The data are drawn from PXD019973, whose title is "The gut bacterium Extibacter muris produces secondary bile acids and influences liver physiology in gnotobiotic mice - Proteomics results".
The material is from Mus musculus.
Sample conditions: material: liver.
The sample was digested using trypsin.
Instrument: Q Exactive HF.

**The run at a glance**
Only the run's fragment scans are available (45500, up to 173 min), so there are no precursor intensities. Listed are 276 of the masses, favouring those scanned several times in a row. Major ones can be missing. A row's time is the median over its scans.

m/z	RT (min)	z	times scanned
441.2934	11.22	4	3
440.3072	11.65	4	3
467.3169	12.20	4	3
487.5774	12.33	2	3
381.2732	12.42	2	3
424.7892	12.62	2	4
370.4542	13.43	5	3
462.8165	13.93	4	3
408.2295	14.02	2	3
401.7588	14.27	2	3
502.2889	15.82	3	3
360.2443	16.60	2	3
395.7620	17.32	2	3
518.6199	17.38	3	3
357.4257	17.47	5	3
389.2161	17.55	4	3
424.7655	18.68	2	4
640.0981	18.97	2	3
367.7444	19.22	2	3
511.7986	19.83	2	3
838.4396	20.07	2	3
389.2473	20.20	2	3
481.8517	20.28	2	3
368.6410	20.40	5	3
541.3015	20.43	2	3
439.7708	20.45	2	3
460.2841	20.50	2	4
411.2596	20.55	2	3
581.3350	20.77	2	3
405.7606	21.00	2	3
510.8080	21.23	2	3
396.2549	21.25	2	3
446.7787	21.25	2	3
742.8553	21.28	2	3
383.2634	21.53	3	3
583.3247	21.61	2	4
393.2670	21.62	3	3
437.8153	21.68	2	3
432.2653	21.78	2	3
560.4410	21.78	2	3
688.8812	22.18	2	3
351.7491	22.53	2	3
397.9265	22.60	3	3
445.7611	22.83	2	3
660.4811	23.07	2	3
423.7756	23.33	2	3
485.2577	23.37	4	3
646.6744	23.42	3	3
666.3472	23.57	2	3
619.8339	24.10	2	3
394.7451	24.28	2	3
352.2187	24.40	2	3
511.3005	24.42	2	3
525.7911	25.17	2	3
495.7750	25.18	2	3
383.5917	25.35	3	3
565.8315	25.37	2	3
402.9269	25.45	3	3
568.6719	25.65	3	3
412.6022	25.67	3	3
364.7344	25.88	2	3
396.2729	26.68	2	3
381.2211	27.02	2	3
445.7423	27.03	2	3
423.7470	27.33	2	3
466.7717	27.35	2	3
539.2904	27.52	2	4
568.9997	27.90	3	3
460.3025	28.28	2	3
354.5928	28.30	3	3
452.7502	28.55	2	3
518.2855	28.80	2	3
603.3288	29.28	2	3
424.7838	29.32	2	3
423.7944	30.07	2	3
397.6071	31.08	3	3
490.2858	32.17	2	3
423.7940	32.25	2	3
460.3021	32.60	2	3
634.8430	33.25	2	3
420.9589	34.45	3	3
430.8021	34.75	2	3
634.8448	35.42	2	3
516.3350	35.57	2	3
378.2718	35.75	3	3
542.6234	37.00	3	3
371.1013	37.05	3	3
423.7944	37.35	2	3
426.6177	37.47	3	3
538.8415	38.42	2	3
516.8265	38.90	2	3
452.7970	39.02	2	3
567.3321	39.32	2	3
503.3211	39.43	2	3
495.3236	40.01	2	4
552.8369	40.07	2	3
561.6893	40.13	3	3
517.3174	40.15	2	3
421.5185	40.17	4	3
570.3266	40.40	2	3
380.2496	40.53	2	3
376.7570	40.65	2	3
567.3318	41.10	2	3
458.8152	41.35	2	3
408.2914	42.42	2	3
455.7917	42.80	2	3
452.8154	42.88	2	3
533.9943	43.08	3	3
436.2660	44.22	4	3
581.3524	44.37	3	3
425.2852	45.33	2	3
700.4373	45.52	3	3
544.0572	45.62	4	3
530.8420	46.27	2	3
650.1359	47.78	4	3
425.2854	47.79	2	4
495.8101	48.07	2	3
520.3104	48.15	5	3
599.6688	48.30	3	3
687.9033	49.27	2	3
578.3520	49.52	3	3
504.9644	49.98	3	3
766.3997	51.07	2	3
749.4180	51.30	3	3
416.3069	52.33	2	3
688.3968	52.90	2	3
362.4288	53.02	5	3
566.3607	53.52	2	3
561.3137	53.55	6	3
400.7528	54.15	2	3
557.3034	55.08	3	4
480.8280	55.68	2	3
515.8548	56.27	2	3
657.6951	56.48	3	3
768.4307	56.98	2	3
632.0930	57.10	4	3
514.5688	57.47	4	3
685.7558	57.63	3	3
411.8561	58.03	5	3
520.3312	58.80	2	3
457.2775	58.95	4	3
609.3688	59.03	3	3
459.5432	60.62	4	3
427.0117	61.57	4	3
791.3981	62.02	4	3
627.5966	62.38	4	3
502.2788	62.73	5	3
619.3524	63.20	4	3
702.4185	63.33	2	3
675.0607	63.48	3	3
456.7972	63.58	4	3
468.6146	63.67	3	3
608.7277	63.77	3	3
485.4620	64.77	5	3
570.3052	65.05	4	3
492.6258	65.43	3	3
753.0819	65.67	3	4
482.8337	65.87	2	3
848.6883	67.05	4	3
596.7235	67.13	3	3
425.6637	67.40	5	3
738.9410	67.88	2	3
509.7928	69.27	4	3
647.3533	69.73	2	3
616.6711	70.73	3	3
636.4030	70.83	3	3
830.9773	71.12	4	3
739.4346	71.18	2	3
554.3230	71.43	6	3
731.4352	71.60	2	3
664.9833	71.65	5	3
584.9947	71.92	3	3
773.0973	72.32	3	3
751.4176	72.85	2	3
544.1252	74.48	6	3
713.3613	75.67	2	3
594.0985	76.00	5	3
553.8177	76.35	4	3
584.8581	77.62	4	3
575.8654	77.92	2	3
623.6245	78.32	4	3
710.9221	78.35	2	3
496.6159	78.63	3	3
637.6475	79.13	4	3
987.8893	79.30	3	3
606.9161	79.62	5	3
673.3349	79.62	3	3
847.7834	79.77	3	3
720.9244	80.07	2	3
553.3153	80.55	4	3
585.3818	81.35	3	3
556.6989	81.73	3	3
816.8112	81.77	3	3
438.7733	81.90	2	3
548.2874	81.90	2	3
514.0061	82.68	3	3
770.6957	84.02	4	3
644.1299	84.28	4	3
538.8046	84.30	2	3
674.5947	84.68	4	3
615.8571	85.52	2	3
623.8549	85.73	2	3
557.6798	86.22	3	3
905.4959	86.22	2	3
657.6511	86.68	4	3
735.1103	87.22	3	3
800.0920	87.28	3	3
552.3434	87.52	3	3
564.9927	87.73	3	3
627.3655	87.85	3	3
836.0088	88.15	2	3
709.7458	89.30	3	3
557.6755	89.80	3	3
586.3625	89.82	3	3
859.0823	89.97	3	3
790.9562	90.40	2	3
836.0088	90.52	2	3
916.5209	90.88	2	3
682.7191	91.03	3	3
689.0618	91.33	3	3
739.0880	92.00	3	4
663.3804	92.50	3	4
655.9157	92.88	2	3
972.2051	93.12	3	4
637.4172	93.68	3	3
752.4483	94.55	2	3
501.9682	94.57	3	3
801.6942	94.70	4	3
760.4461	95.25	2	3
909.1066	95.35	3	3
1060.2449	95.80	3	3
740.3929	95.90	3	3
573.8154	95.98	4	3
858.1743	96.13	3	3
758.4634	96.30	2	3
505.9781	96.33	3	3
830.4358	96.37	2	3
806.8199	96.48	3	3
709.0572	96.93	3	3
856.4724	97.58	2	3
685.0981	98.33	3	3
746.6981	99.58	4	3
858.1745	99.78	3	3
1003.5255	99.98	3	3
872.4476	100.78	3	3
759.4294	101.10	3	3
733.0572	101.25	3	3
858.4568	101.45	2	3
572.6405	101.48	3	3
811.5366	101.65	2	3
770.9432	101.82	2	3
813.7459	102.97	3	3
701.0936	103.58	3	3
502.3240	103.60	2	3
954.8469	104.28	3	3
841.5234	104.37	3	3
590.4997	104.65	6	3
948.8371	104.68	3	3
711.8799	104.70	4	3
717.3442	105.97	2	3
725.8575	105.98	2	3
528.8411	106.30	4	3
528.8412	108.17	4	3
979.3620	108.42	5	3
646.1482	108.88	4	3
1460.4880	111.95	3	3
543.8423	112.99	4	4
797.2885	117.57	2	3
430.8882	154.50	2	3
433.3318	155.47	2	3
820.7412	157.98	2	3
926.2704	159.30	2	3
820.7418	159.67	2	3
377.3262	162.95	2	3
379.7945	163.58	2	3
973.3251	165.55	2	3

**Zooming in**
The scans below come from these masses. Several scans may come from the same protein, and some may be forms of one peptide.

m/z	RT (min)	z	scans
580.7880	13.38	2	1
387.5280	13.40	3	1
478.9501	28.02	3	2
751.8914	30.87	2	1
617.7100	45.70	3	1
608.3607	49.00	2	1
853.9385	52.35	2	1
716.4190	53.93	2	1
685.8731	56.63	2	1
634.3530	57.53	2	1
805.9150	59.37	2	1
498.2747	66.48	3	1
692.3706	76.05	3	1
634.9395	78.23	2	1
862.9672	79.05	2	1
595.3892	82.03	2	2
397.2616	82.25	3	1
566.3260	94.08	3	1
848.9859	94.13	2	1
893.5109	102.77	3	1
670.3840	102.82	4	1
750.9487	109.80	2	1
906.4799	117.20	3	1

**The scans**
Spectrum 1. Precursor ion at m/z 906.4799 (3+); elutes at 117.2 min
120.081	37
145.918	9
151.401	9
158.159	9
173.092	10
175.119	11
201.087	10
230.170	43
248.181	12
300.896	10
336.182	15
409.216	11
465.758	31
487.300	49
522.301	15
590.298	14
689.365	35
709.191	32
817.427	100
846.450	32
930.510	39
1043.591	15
Top candidate: [TMT6plex]-ADSSVQLLAEEAVTLDMLDLGAAR [high, 90%]
Protein: ATP synthase F(1) complex subunit delta, mitochondrial (Atp5f1d, Q9D3D9)
Fragment ions:
173.09,int AE-CO
175.12,y1
201.09,int AE
230.17,intact tag
487.30,y5
590.30,b4
689.37,b5
817.43,b6
846.45,y8
930.51,b7
1043.59,b8

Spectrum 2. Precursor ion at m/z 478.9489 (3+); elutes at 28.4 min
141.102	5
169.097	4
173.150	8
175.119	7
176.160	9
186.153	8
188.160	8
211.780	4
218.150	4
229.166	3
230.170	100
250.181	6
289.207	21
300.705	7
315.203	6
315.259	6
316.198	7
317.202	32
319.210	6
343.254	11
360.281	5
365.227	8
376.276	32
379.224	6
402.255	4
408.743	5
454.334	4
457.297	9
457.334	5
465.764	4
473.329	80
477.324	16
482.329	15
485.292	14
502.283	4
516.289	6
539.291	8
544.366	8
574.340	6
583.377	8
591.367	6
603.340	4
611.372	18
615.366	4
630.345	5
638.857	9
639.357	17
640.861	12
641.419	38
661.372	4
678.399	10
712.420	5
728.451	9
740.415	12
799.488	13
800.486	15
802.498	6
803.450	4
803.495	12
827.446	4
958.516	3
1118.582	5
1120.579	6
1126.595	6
Top candidate: [TMT6plex]-IREESNTK[TMT6plex] [very high, 99%]
Protein: Vigilin (Hdlbp, Q8VDJ3)
Fragment ions:
230.17,intact tag
250.18,b2^2
315.26,a1
343.25,b1
376.28,y1
379.22,b4^2
477.32,y2
482.33,b2-NH3
574.34,y3-NH3
591.37,y3
611.37,b3-NH3
661.37,y4-NH3
678.40,y4
740.42,b4-NH3
827.45,b5-NH3
958.52,b6

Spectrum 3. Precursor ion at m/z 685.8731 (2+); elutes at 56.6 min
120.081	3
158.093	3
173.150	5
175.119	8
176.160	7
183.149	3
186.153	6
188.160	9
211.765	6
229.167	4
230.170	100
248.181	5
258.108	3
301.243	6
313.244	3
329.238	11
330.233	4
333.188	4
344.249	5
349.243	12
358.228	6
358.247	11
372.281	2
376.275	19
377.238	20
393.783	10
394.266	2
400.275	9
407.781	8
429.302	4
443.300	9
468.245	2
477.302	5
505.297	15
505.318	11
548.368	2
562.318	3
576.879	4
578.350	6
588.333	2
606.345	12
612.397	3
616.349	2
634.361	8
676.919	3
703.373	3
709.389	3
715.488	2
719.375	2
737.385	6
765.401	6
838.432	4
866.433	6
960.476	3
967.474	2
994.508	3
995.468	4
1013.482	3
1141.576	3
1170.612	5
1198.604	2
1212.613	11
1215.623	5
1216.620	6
Top candidate: [TMT6plex]-FQTMEEK[TMT6plex] [very high, 99%]
Protein: Large ribosomal subunit protein uL3 (Rpl3, P27659)
Fragment ions:
120.08,imm(F)
230.17,intact tag
349.24,a1
376.28,y1
377.24,b1
477.30,a2
505.30,b2
505.32,y2
578.35,a3
588.33,b3-H2O
606.35,b3
616.35,y3-H2O
634.36,y3
709.39,a4
719.38,b4-H2O
737.39,b4
765.40,y4
838.43,a5
866.43,b5
967.47,a6
994.51,y6
995.47,b6

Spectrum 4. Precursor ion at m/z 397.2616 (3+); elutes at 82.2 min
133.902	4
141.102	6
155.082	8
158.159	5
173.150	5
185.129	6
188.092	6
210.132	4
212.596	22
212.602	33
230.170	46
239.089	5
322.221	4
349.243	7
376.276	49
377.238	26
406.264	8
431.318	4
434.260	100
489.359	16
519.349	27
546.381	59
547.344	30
Top candidate: [TMT6plex]-FGIPGLK[TMT6plex] [very high, 99%]
Protein: 4-hydroxy-2-oxoglutarate aldolase, mitochondrial (Hoga1, Q9DCU9)
Fragment ions:
155.08,int PG
230.17,intact tag
322.22,y4^2
349.24,a1
376.28,y1
377.24,b1
406.26,a2
434.26,b2
489.36,y2
519.35,a3
546.38,y3
547.34,b3

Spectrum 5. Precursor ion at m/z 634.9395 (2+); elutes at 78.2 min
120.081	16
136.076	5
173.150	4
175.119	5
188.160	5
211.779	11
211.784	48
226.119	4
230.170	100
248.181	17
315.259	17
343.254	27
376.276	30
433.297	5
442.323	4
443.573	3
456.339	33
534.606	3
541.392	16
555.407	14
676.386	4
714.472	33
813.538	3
Top candidate: [TMT6plex]-IIVPQLK[TMT6plex] [high, 90%]
Protein: Aminomethyltransferase, mitochondrial (Amt, Q8CFA2)
Fragment ions:
230.17,intact tag
315.26,a1
343.25,b1
376.28,y1
456.34,b2
555.41,b3
714.47,y4
813.54,y5

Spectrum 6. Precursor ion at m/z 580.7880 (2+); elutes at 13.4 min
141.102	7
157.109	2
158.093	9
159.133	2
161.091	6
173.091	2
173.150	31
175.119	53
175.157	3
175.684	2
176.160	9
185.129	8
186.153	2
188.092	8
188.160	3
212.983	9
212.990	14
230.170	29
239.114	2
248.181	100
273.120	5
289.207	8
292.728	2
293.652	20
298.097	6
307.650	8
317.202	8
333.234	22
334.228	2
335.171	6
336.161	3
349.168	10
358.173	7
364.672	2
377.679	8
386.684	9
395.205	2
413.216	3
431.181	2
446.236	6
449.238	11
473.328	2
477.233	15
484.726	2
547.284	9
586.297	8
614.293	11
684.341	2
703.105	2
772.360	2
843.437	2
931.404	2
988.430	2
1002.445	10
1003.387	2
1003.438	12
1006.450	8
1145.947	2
Top candidate: [TMT6plex]-SC[Carbamidomethyl]HTGVDR [very high, 99%]
Protein: Serotransferrin (Tf, Q921I1)
Fragment ions:
157.11,y1-H2O
158.09,y1-NH3
175.12,y1
230.17,intact tag
273.12,y2-NH3
289.21,a1
317.20,b1
349.17,b4-H2O^2
358.17,b4^2
377.68,b5-H2O^2
386.68,b5^2
395.21,int HTGV
446.24,y4
449.24,a2
477.23,b2
484.73,b7-H2O^2
547.28,y5
586.30,a3
614.29,b3
684.34,y6
772.36,b5

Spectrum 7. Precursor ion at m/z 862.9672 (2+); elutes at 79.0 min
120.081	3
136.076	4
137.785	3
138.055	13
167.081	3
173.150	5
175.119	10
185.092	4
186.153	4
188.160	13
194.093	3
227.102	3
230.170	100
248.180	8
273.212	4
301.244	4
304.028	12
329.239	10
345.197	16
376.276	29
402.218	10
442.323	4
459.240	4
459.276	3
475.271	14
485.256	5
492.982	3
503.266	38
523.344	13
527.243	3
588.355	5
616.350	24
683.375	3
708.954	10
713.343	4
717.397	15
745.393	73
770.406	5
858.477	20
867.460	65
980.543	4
Top candidate: [TMT6plex]-DGTIEIPSC[Carbamidomethyl]FK[TMT6plex] [very high, 99%]
Protein: Beta-2-glycoprotein 1 (Apoh, Q01339)
Fragment ions:
120.08,imm(F)
167.08,int PS-H2O
185.09,int PS
230.17,intact tag
345.20,b1
376.28,y1
402.22,b2
475.27,a3
485.26,b3-H2O
503.27,b3
523.34,y2
588.36,a4
616.35,b4
683.38,y3
717.40,a5
745.39,b5
770.41,y4
858.48,b6
867.46,y5
980.54,y6

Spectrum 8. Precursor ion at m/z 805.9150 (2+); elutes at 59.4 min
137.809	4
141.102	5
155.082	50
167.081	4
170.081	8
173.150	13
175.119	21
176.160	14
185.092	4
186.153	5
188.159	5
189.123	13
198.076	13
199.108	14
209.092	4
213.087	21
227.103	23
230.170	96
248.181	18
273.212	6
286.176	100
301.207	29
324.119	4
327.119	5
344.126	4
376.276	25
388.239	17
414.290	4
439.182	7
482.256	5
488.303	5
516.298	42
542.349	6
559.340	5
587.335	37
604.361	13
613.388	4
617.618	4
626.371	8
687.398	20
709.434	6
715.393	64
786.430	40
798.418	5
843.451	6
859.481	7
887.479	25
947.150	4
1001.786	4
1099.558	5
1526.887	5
Top candidate: [TMT6plex]-ASQAQATPDPEPGL [very high, 99%]
Protein: Golgi reassembly-stacking protein 1 (Gorasp1, Q91X51)
Fragment ions:
155.08,int PG
185.09,int PD-CO
189.12,y2
199.11,int TP
209.09,int PE-H2O
213.09,int PD
227.10,int PE
230.17,intact tag
273.21,a1
286.18,y3
301.21,b1
388.24,b2
439.18,int PDPE
488.30,a3
516.30,b3
559.34,a4
587.34,b4
687.40,a5
715.39,b5
786.43,b6
859.48,a7
887.48,b7
1099.56,b9

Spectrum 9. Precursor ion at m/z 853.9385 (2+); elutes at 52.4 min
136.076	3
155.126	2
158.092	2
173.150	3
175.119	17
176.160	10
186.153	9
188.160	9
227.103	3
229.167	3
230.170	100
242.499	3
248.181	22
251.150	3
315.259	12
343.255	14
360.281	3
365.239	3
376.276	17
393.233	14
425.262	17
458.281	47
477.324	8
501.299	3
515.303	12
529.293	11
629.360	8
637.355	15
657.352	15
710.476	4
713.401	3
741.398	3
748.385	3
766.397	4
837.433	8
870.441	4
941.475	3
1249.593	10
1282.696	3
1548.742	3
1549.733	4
Top candidate: [TMT6plex]-LDGPEEAEC[Carbamidomethyl]TK[TMT6plex] [very high, 99%]
Protein: Beta-2-glycoprotein 1 (Apoh, Q01339)
Fragment ions:
230.17,intact tag
315.26,a1
343.26,b1
376.28,y1
458.28,b2
477.32,y2
515.30,b3
637.36,y3
713.40,a5
741.40,b5
748.39,y4-H2O
766.40,y4
837.43,y5
870.44,b6
941.48,b7
1249.59,y9

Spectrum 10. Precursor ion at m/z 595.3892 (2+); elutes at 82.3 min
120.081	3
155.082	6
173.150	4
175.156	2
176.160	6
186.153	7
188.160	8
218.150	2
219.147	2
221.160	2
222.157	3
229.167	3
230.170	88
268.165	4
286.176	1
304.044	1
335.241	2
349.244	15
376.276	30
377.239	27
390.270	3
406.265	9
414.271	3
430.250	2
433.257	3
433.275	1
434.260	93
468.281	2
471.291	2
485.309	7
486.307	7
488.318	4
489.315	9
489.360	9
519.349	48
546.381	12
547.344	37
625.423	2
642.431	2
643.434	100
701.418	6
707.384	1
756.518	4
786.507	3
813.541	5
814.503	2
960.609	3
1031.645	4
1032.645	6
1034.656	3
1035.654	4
The same neutral mass as scan 4, in a different charge state and at about the same time. Recurring here: that scan's b1, b2, b3, y1, y2 and y3.
Top candidate: [TMT6plex]-FGIPGLK[TMT6plex] [very high, 99%]
Protein: 4-hydroxy-2-oxoglutarate aldolase, mitochondrial (Hoga1, Q9DCU9)
Fragment ions:
120.08,imm(F)
155.08,int PG
230.17,intact tag
268.17,int GIP
349.24,a1
376.28,y1
377.24,b1
406.27,a2
434.26,b2
489.36,y2
519.35,a3
546.38,y3
547.34,b3
625.42,y4-H2O
643.43,y4
701.42,b5
756.52,y5
786.51,a6
813.54,y6
814.50,b6

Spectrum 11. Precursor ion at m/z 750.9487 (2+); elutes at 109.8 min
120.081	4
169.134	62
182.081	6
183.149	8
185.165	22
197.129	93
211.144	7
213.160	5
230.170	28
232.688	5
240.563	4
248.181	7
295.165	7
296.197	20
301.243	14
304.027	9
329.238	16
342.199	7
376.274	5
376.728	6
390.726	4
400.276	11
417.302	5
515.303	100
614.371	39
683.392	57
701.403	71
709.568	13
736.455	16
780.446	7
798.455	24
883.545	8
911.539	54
Top candidate: [TMT6plex]-VADVSPIPVVLY [very high, 99%]
Protein: 4-hydroxy-2-oxoglutarate aldolase, mitochondrial (Hoga1, Q9DCU9)
Fragment ions:
169.13,int PV-CO
182.08,y1
183.15,int PI-CO
185.17,int VL-CO
197.13,int PV
211.14,int PI
213.16,int VL
230.17,intact tag
295.17,y2
296.20,int PVV
301.24,a1
329.24,b1
400.28,b2
515.30,b3
614.37,b4
683.39,b5-H2O
701.40,b5
780.45,b6-H2O
798.46,b6
883.55,a7
911.54,b7

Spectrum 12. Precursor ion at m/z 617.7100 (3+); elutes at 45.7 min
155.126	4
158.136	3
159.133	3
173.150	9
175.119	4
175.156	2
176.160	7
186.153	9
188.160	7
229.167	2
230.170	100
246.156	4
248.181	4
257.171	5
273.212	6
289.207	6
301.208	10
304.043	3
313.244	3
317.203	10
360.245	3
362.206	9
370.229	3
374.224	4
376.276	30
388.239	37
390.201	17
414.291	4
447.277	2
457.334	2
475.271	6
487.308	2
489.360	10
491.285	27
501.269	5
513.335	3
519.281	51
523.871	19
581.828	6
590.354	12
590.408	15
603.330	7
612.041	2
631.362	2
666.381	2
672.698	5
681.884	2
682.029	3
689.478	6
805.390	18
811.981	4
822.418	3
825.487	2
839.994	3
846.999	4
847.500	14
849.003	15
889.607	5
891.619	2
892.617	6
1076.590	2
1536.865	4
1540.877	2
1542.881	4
Top candidate: [TMT6plex]-SGTQSDK[TMT6plex]VTLK[TMT6plex] [very high, 99%]
Protein: Vigilin (Hdlbp, Q8VDJ3)
Fragment ions:
230.17,intact tag
289.21,a1
317.20,b1
374.22,b2
376.28,y1
447.28,a3
475.27,b3
489.36,y2
523.87,y5^2
581.83,b7^2
590.41,y3
603.33,b4
631.36,b8^2
681.88,b9^2
689.48,y4
805.39,b6

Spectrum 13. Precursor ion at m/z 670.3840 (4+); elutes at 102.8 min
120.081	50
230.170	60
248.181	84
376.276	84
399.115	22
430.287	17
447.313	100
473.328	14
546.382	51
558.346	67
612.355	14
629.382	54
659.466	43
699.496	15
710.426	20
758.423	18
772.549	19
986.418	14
Top candidate: [TMT6plex]-ISQAEEDDQQLLGHLLLVAK[TMT6plex] [high, 90%]
Protein: Adenosine 5'-monophosphoramidase HINT2 (Hint2, Q9D0S9)
Fragment ions:
230.17,intact tag
376.28,y1
430.29,b2
447.31,y2
546.38,y3
558.35,b3
612.36,b4-NH3
629.38,b4
659.47,y4
758.42,b5
772.55,y5

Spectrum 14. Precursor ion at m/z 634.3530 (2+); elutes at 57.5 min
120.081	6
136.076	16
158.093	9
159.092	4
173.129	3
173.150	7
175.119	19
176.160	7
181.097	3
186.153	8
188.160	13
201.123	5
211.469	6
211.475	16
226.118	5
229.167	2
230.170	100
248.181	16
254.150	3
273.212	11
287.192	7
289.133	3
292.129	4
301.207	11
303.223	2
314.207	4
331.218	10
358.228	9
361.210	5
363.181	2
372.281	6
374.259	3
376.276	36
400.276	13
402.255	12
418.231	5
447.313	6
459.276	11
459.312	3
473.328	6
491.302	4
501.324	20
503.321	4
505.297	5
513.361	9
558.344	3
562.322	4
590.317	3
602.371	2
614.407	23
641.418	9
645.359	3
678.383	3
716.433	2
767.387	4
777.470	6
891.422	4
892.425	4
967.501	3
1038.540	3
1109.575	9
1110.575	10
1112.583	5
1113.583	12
Top candidate: [TMT6plex]-ATVLYQGMR [very high, 99%]
Protein: Beta-2-glycoprotein 1 (Apoh, Q01339)
Fragment ions:
136.08,imm(Y)
158.09,y1-NH3
175.12,y1
230.17,intact tag
273.21,a1
289.13,y2-NH3
301.21,b1
314.21,int TVL
363.18,y3
374.26,a2
402.26,b2
473.33,a3
501.32,b3
614.41,b4
767.39,y6
777.47,b5
967.50,y8

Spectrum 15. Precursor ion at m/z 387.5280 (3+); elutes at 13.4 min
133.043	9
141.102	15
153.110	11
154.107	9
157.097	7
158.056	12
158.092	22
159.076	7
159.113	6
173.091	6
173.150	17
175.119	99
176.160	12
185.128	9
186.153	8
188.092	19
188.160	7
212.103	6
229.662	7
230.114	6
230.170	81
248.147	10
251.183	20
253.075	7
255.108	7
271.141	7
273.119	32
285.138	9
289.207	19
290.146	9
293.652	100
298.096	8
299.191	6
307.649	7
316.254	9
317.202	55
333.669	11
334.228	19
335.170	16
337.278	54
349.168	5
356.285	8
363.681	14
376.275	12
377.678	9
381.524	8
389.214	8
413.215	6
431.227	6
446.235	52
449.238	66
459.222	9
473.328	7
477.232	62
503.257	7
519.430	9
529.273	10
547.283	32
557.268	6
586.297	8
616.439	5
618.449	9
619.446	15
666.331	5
Same neutral mass as scan 6, in a different charge state and at about the same time. The peaks in common include scan 6's b1, b2, y1, y4 and y5.
Top candidate: [TMT6plex]-SC[Carbamidomethyl]HTGVDR [very high, 99%]
Protein: Serotransferrin (Tf, Q921I1)
Fragment ions:
133.04,imm(C(cam))
157.10,int GV
158.09,y1-NH3
159.08,int TG
175.12,y1
230.17,intact tag
273.12,y2-NH3
289.21,a1
290.15,y2
298.10,int C[Carbamidomethyl]H
307.65,b3^2
317.20,b1
333.67,y6-H2O^2
349.17,b4-H2O^2
377.68,b5-H2O^2
381.52,parent-H2O^3
389.21,y3
446.24,y4
449.24,a2
459.22,b2-H2O
477.23,b2
529.27,y5-H2O
547.28,y5
586.30,a3
666.33,y6-H2O

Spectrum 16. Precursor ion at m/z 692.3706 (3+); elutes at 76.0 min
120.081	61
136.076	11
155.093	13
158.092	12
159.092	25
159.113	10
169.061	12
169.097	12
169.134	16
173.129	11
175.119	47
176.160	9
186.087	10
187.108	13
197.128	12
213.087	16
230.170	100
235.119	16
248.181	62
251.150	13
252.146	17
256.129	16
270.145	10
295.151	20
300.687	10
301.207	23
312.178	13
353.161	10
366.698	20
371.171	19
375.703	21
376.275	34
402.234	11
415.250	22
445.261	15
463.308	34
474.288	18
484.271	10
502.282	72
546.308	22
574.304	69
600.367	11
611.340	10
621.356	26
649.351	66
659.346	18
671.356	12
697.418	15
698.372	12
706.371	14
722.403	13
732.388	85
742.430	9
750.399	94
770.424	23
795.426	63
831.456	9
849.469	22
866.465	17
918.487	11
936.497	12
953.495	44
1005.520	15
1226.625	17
Top candidate: [TMT6plex]-ANSFTVSSVSAPSWLHR [very high, 99%]
Protein: Vigilin (Hdlbp, Q8VDJ3)
Fragment ions:
120.08,imm(F)
158.09,y1-NH3
159.09,imm(W)
159.11,int VS-CO
169.10,int AP
175.12,y1
187.11,int VS
230.17,intact tag
251.15,int LH
256.13,int SAP
295.15,y2-NH3
301.21,b1
312.18,y2
353.16,int PSW-H2O
371.17,int PSW
415.25,b2
474.29,a3
484.27,b3-H2O
502.28,b3
611.34,y4
621.36,a4
649.35,b4
698.37,y5
722.40,a5
732.39,b5-H2O
750.40,b5
795.43,y6
831.46,b6-H2O
849.47,b6
866.47,y7
918.49,b7-H2O
936.50,b7
953.50,y8
1005.52,b8-H2O
1226.63,y11

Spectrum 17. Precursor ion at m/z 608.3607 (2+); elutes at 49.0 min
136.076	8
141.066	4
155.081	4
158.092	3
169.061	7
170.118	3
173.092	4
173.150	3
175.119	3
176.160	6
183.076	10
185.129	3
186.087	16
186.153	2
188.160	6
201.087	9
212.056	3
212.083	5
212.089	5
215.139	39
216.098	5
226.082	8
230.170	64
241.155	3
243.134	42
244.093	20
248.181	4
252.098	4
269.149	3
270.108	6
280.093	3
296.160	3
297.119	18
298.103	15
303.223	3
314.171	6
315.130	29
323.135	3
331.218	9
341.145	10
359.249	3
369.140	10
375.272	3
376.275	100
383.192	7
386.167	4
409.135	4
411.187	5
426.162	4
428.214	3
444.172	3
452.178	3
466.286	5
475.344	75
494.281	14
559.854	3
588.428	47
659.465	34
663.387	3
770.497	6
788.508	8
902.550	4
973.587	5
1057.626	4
Top candidate: IEANEALVK[TMT6plex] [very high, 99%]
Protein: ATP synthase F(1) complex subunit delta, mitochondrial (Atp5f1d, Q9D3D9)
Fragment ions:
158.09,int AN-CO
173.09,int EA-CO
183.08,int EA-H2O
185.13,int AL
186.09,int AN
201.09,int EA
215.14,a2
216.10,int NE-CO
226.08,int NE-H2O
230.17,intact tag
243.13,b2
244.09,int NE
296.16,b3-H2O
297.12,int EAN-H2O
314.17,b3
315.13,int EAN
359.25,y1-NH3
376.28,y1
386.17,int ANEA
411.19,b4-NH3
428.21,b4
444.17,int EANE
475.34,y2
588.43,y3
659.47,y4
770.50,y5-H2O
788.51,y5
902.55,y6
973.59,y7

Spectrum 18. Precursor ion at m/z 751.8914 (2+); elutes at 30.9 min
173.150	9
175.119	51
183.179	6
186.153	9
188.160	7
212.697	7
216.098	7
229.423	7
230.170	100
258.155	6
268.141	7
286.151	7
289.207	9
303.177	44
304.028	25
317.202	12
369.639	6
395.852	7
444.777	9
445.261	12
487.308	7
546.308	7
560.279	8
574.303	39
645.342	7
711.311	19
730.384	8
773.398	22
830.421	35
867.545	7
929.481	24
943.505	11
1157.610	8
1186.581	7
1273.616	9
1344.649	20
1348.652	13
Top candidate: [TMT6plex]-SQEAQGLQEQR [very high, 99%]
Protein: Golgin subfamily A member 2 (Golga2, Q921M4)
Fragment ions:
175.12,y1
230.17,intact tag
286.15,y2-NH3
289.21,a1
303.18,y2
317.20,b1
445.26,b2
546.31,a3
560.28,y4
574.30,b3
645.34,b4
730.38,y6
773.40,b5
830.42,b6
929.48,y8
943.51,b7
1186.58,y10

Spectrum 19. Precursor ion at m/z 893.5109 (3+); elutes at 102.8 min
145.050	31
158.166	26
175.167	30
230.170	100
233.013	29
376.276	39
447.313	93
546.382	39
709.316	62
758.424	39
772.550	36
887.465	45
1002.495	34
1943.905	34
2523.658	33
Same neutral mass as scan 13, in a different charge state and at about the same time. Shared peaks include that scan's b5, y1, y2, y3 and y5.
Top candidate: [TMT6plex]-ISQAEEDDQQLLGHLLLVAK[TMT6plex] [high, 90%]
Protein: Adenosine 5'-monophosphoramidase HINT2 (Hint2, Q9D0S9)
Fragment ions:
230.17,intact tag
376.28,y1
447.31,y2
546.38,y3
758.42,b5
772.55,y5
887.47,b6
1002.50,b7

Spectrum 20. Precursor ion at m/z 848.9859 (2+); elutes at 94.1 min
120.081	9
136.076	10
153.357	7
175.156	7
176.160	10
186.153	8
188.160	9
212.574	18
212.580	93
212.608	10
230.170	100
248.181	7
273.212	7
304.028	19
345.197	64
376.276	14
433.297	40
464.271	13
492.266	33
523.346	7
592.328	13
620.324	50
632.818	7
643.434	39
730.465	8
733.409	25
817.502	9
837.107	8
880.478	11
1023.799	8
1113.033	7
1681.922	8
Top candidate: [TMT6plex]-DFQLFSSPLGK[TMT6plex] [very high, 99%]
Protein: Serotransferrin (Tf, Q921I1)
Fragment ions:
120.08,imm(F)
230.17,intact tag
345.20,b1
376.28,y1
433.30,y2
464.27,a2
492.27,b2
592.33,a3
620.32,b3
643.43,y4
730.47,y5
733.41,b4
817.50,y6
880.48,b5

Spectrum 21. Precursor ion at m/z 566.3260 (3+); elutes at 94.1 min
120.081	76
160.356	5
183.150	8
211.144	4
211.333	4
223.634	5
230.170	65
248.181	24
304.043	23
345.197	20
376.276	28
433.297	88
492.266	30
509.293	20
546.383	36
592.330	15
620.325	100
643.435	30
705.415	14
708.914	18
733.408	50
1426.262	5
The same neutral mass as scan 20, in a different charge state and at about the same time. Recurring here: that scan's b1, b2, b3, b4, y1, y2 and y4.
Top candidate: [TMT6plex]-DFQLFSSPLGK[TMT6plex] [very high, 99%]
Protein: Serotransferrin (Tf, Q921I1)
Fragment ions:
120.08,imm(F)
183.15,int PL-CO
211.14,int PL
230.17,intact tag
345.20,b1
376.28,y1
433.30,y2
492.27,b2
546.38,y3
592.33,a3
620.33,b3
643.44,y4
705.42,a4
733.41,b4

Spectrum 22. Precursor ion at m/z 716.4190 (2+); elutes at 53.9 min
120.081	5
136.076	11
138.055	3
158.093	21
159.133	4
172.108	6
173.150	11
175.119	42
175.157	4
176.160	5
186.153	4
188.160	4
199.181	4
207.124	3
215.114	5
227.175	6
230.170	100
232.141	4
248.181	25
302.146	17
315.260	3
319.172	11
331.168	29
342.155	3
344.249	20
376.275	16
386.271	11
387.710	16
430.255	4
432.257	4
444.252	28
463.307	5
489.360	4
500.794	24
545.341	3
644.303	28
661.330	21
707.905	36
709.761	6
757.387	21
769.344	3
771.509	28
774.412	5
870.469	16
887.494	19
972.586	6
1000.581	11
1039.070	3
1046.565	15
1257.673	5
Top candidate: [TMT6plex]-RC[Carbamidomethyl]DIIIISGR [very high, 99%]
Protein: Vigilin (Hdlbp, Q8VDJ3)
Fragment ions:
158.09,y1-NH3
175.12,y1
199.18,int II-CO
215.11,y2-NH3
227.18,int II
230.17,intact tag
232.14,y2
302.15,y3-NH3
319.17,y3
386.27,b1
432.26,y4
444.25,b5^2
500.79,b6^2
545.34,y5
644.30,b3-NH3
661.33,b3
707.91,parent-NH3^2
757.39,b4-NH3
771.51,y7
774.41,b4
870.47,b5-NH3
887.49,b5
972.59,a6
1000.58,b6
1046.57,y9

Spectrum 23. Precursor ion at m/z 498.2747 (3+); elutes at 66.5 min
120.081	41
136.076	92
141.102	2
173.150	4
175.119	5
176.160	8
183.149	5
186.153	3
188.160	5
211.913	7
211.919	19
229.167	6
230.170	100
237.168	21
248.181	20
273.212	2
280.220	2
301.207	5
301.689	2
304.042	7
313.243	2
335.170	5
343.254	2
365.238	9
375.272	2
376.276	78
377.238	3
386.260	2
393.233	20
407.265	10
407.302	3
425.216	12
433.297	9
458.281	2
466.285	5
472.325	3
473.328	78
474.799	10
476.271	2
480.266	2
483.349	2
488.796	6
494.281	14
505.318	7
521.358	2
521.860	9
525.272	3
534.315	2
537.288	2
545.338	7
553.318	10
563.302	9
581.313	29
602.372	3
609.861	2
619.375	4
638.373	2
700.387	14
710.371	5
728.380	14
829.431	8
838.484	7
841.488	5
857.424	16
Top candidate: [TMT6plex]-YTSFEYPK[TMT6plex] [very high, 99%]
Protein: Beta-2-glycoprotein 1 (Apoh, Q01339)
Fragment ions:
120.08,imm(F)
136.08,imm(Y)
230.17,intact tag
237.17,y2^2
365.24,a1
376.28,y1
393.23,b1
466.29,a2
473.33,y2
476.27,b2-H2O
494.28,b2
553.32,a3
563.30,b3-H2O
581.31,b3
700.39,a4
710.37,b4-H2O
728.38,b4
829.43,a5
857.42,b5

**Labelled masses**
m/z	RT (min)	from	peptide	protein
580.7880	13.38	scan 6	[TMT6plex]-SC[Carbamidomethyl]HTGVDR	Tf
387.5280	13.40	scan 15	[TMT6plex]-SC[Carbamidomethyl]HTGVDR	Tf
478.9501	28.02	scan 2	[TMT6plex]-IREESNTK[TMT6plex]	Hdlbp
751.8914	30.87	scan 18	[TMT6plex]-SQEAQGLQEQR	Golga2
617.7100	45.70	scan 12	[TMT6plex]-SGTQSDK[TMT6plex]VTLK[TMT6plex]	Hdlbp
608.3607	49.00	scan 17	IEANEALVK[TMT6plex]	Atp5f1d
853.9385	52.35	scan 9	[TMT6plex]-LDGPEEAEC[Carbamidomethyl]TK[TMT6plex]	Apoh
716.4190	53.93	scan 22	[TMT6plex]-RC[Carbamidomethyl]DIIIISGR	Hdlbp
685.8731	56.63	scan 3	[TMT6plex]-FQTMEEK[TMT6plex]	Rpl3
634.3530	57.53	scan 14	[TMT6plex]-ATVLYQGMR	Apoh
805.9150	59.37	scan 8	[TMT6plex]-ASQAQATPDPEPGL	Gorasp1
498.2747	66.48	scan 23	[TMT6plex]-YTSFEYPK[TMT6plex]	Apoh
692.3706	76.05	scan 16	[TMT6plex]-ANSFTVSSVSAPSWLHR	Hdlbp
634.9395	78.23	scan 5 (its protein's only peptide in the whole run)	[TMT6plex]-IIVPQLK[TMT6plex]	Amt (rests on one peptide)
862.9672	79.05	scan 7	[TMT6plex]-DGTIEIPSC[Carbamidomethyl]FK[TMT6plex]	Apoh
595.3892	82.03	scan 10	[TMT6plex]-FGIPGLK[TMT6plex]	Hoga1
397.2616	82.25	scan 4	[TMT6plex]-FGIPGLK[TMT6plex]	Hoga1
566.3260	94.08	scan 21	[TMT6plex]-DFQLFSSPLGK[TMT6plex]	Tf
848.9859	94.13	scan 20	[TMT6plex]-DFQLFSSPLGK[TMT6plex]	Tf
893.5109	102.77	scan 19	[TMT6plex]-ISQAEEDDQQLLGHLLLVAK[TMT6plex]	Hint2
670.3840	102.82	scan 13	[TMT6plex]-ISQAEEDDQQLLGHLLLVAK[TMT6plex]	Hint2
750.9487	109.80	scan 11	[TMT6plex]-VADVSPIPVVLY	Hoga1
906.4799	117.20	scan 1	[TMT6plex]-ADSSVQLLAEEAVTLDMLDLGAAR	Atp5f1d

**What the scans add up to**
- Scans 1 and 17: 2 peptides of ATP synthase F(1) complex subunit delta, mitochondrial (Atp5f1d, Q9D3D9). These scans cover residues 108-131 and 157-165 of its 168 residues.
- Scans 2, 12, 16 and 22: 4 peptides of Vigilin (Hdlbp, Q8VDJ3). These scans cover residues 361-377, 607-614, 840-850 and 947-956 of its 1268 residues.
- Scans 4, 10 and 11: 2 peptides of 4-hydroxy-2-oxoglutarate aldolase, mitochondrial (Hoga1, Q9DCU9). These scans cover residues 151-162 and 277-283 of its 321 residues.
- Scans 6, 15, 20 and 21: 2 peptides of Serotransferrin (Tf, Q921I1). These scans cover residues 300-310 and 471-478 of its 697 residues.
- Scans 7, 9, 14 and 23: 4 peptides of Beta-2-glycoprotein 1 (Apoh, Q01339). These scans cover residues 97-104, 240-250, 271-279 and 317-327 of its 345 residues.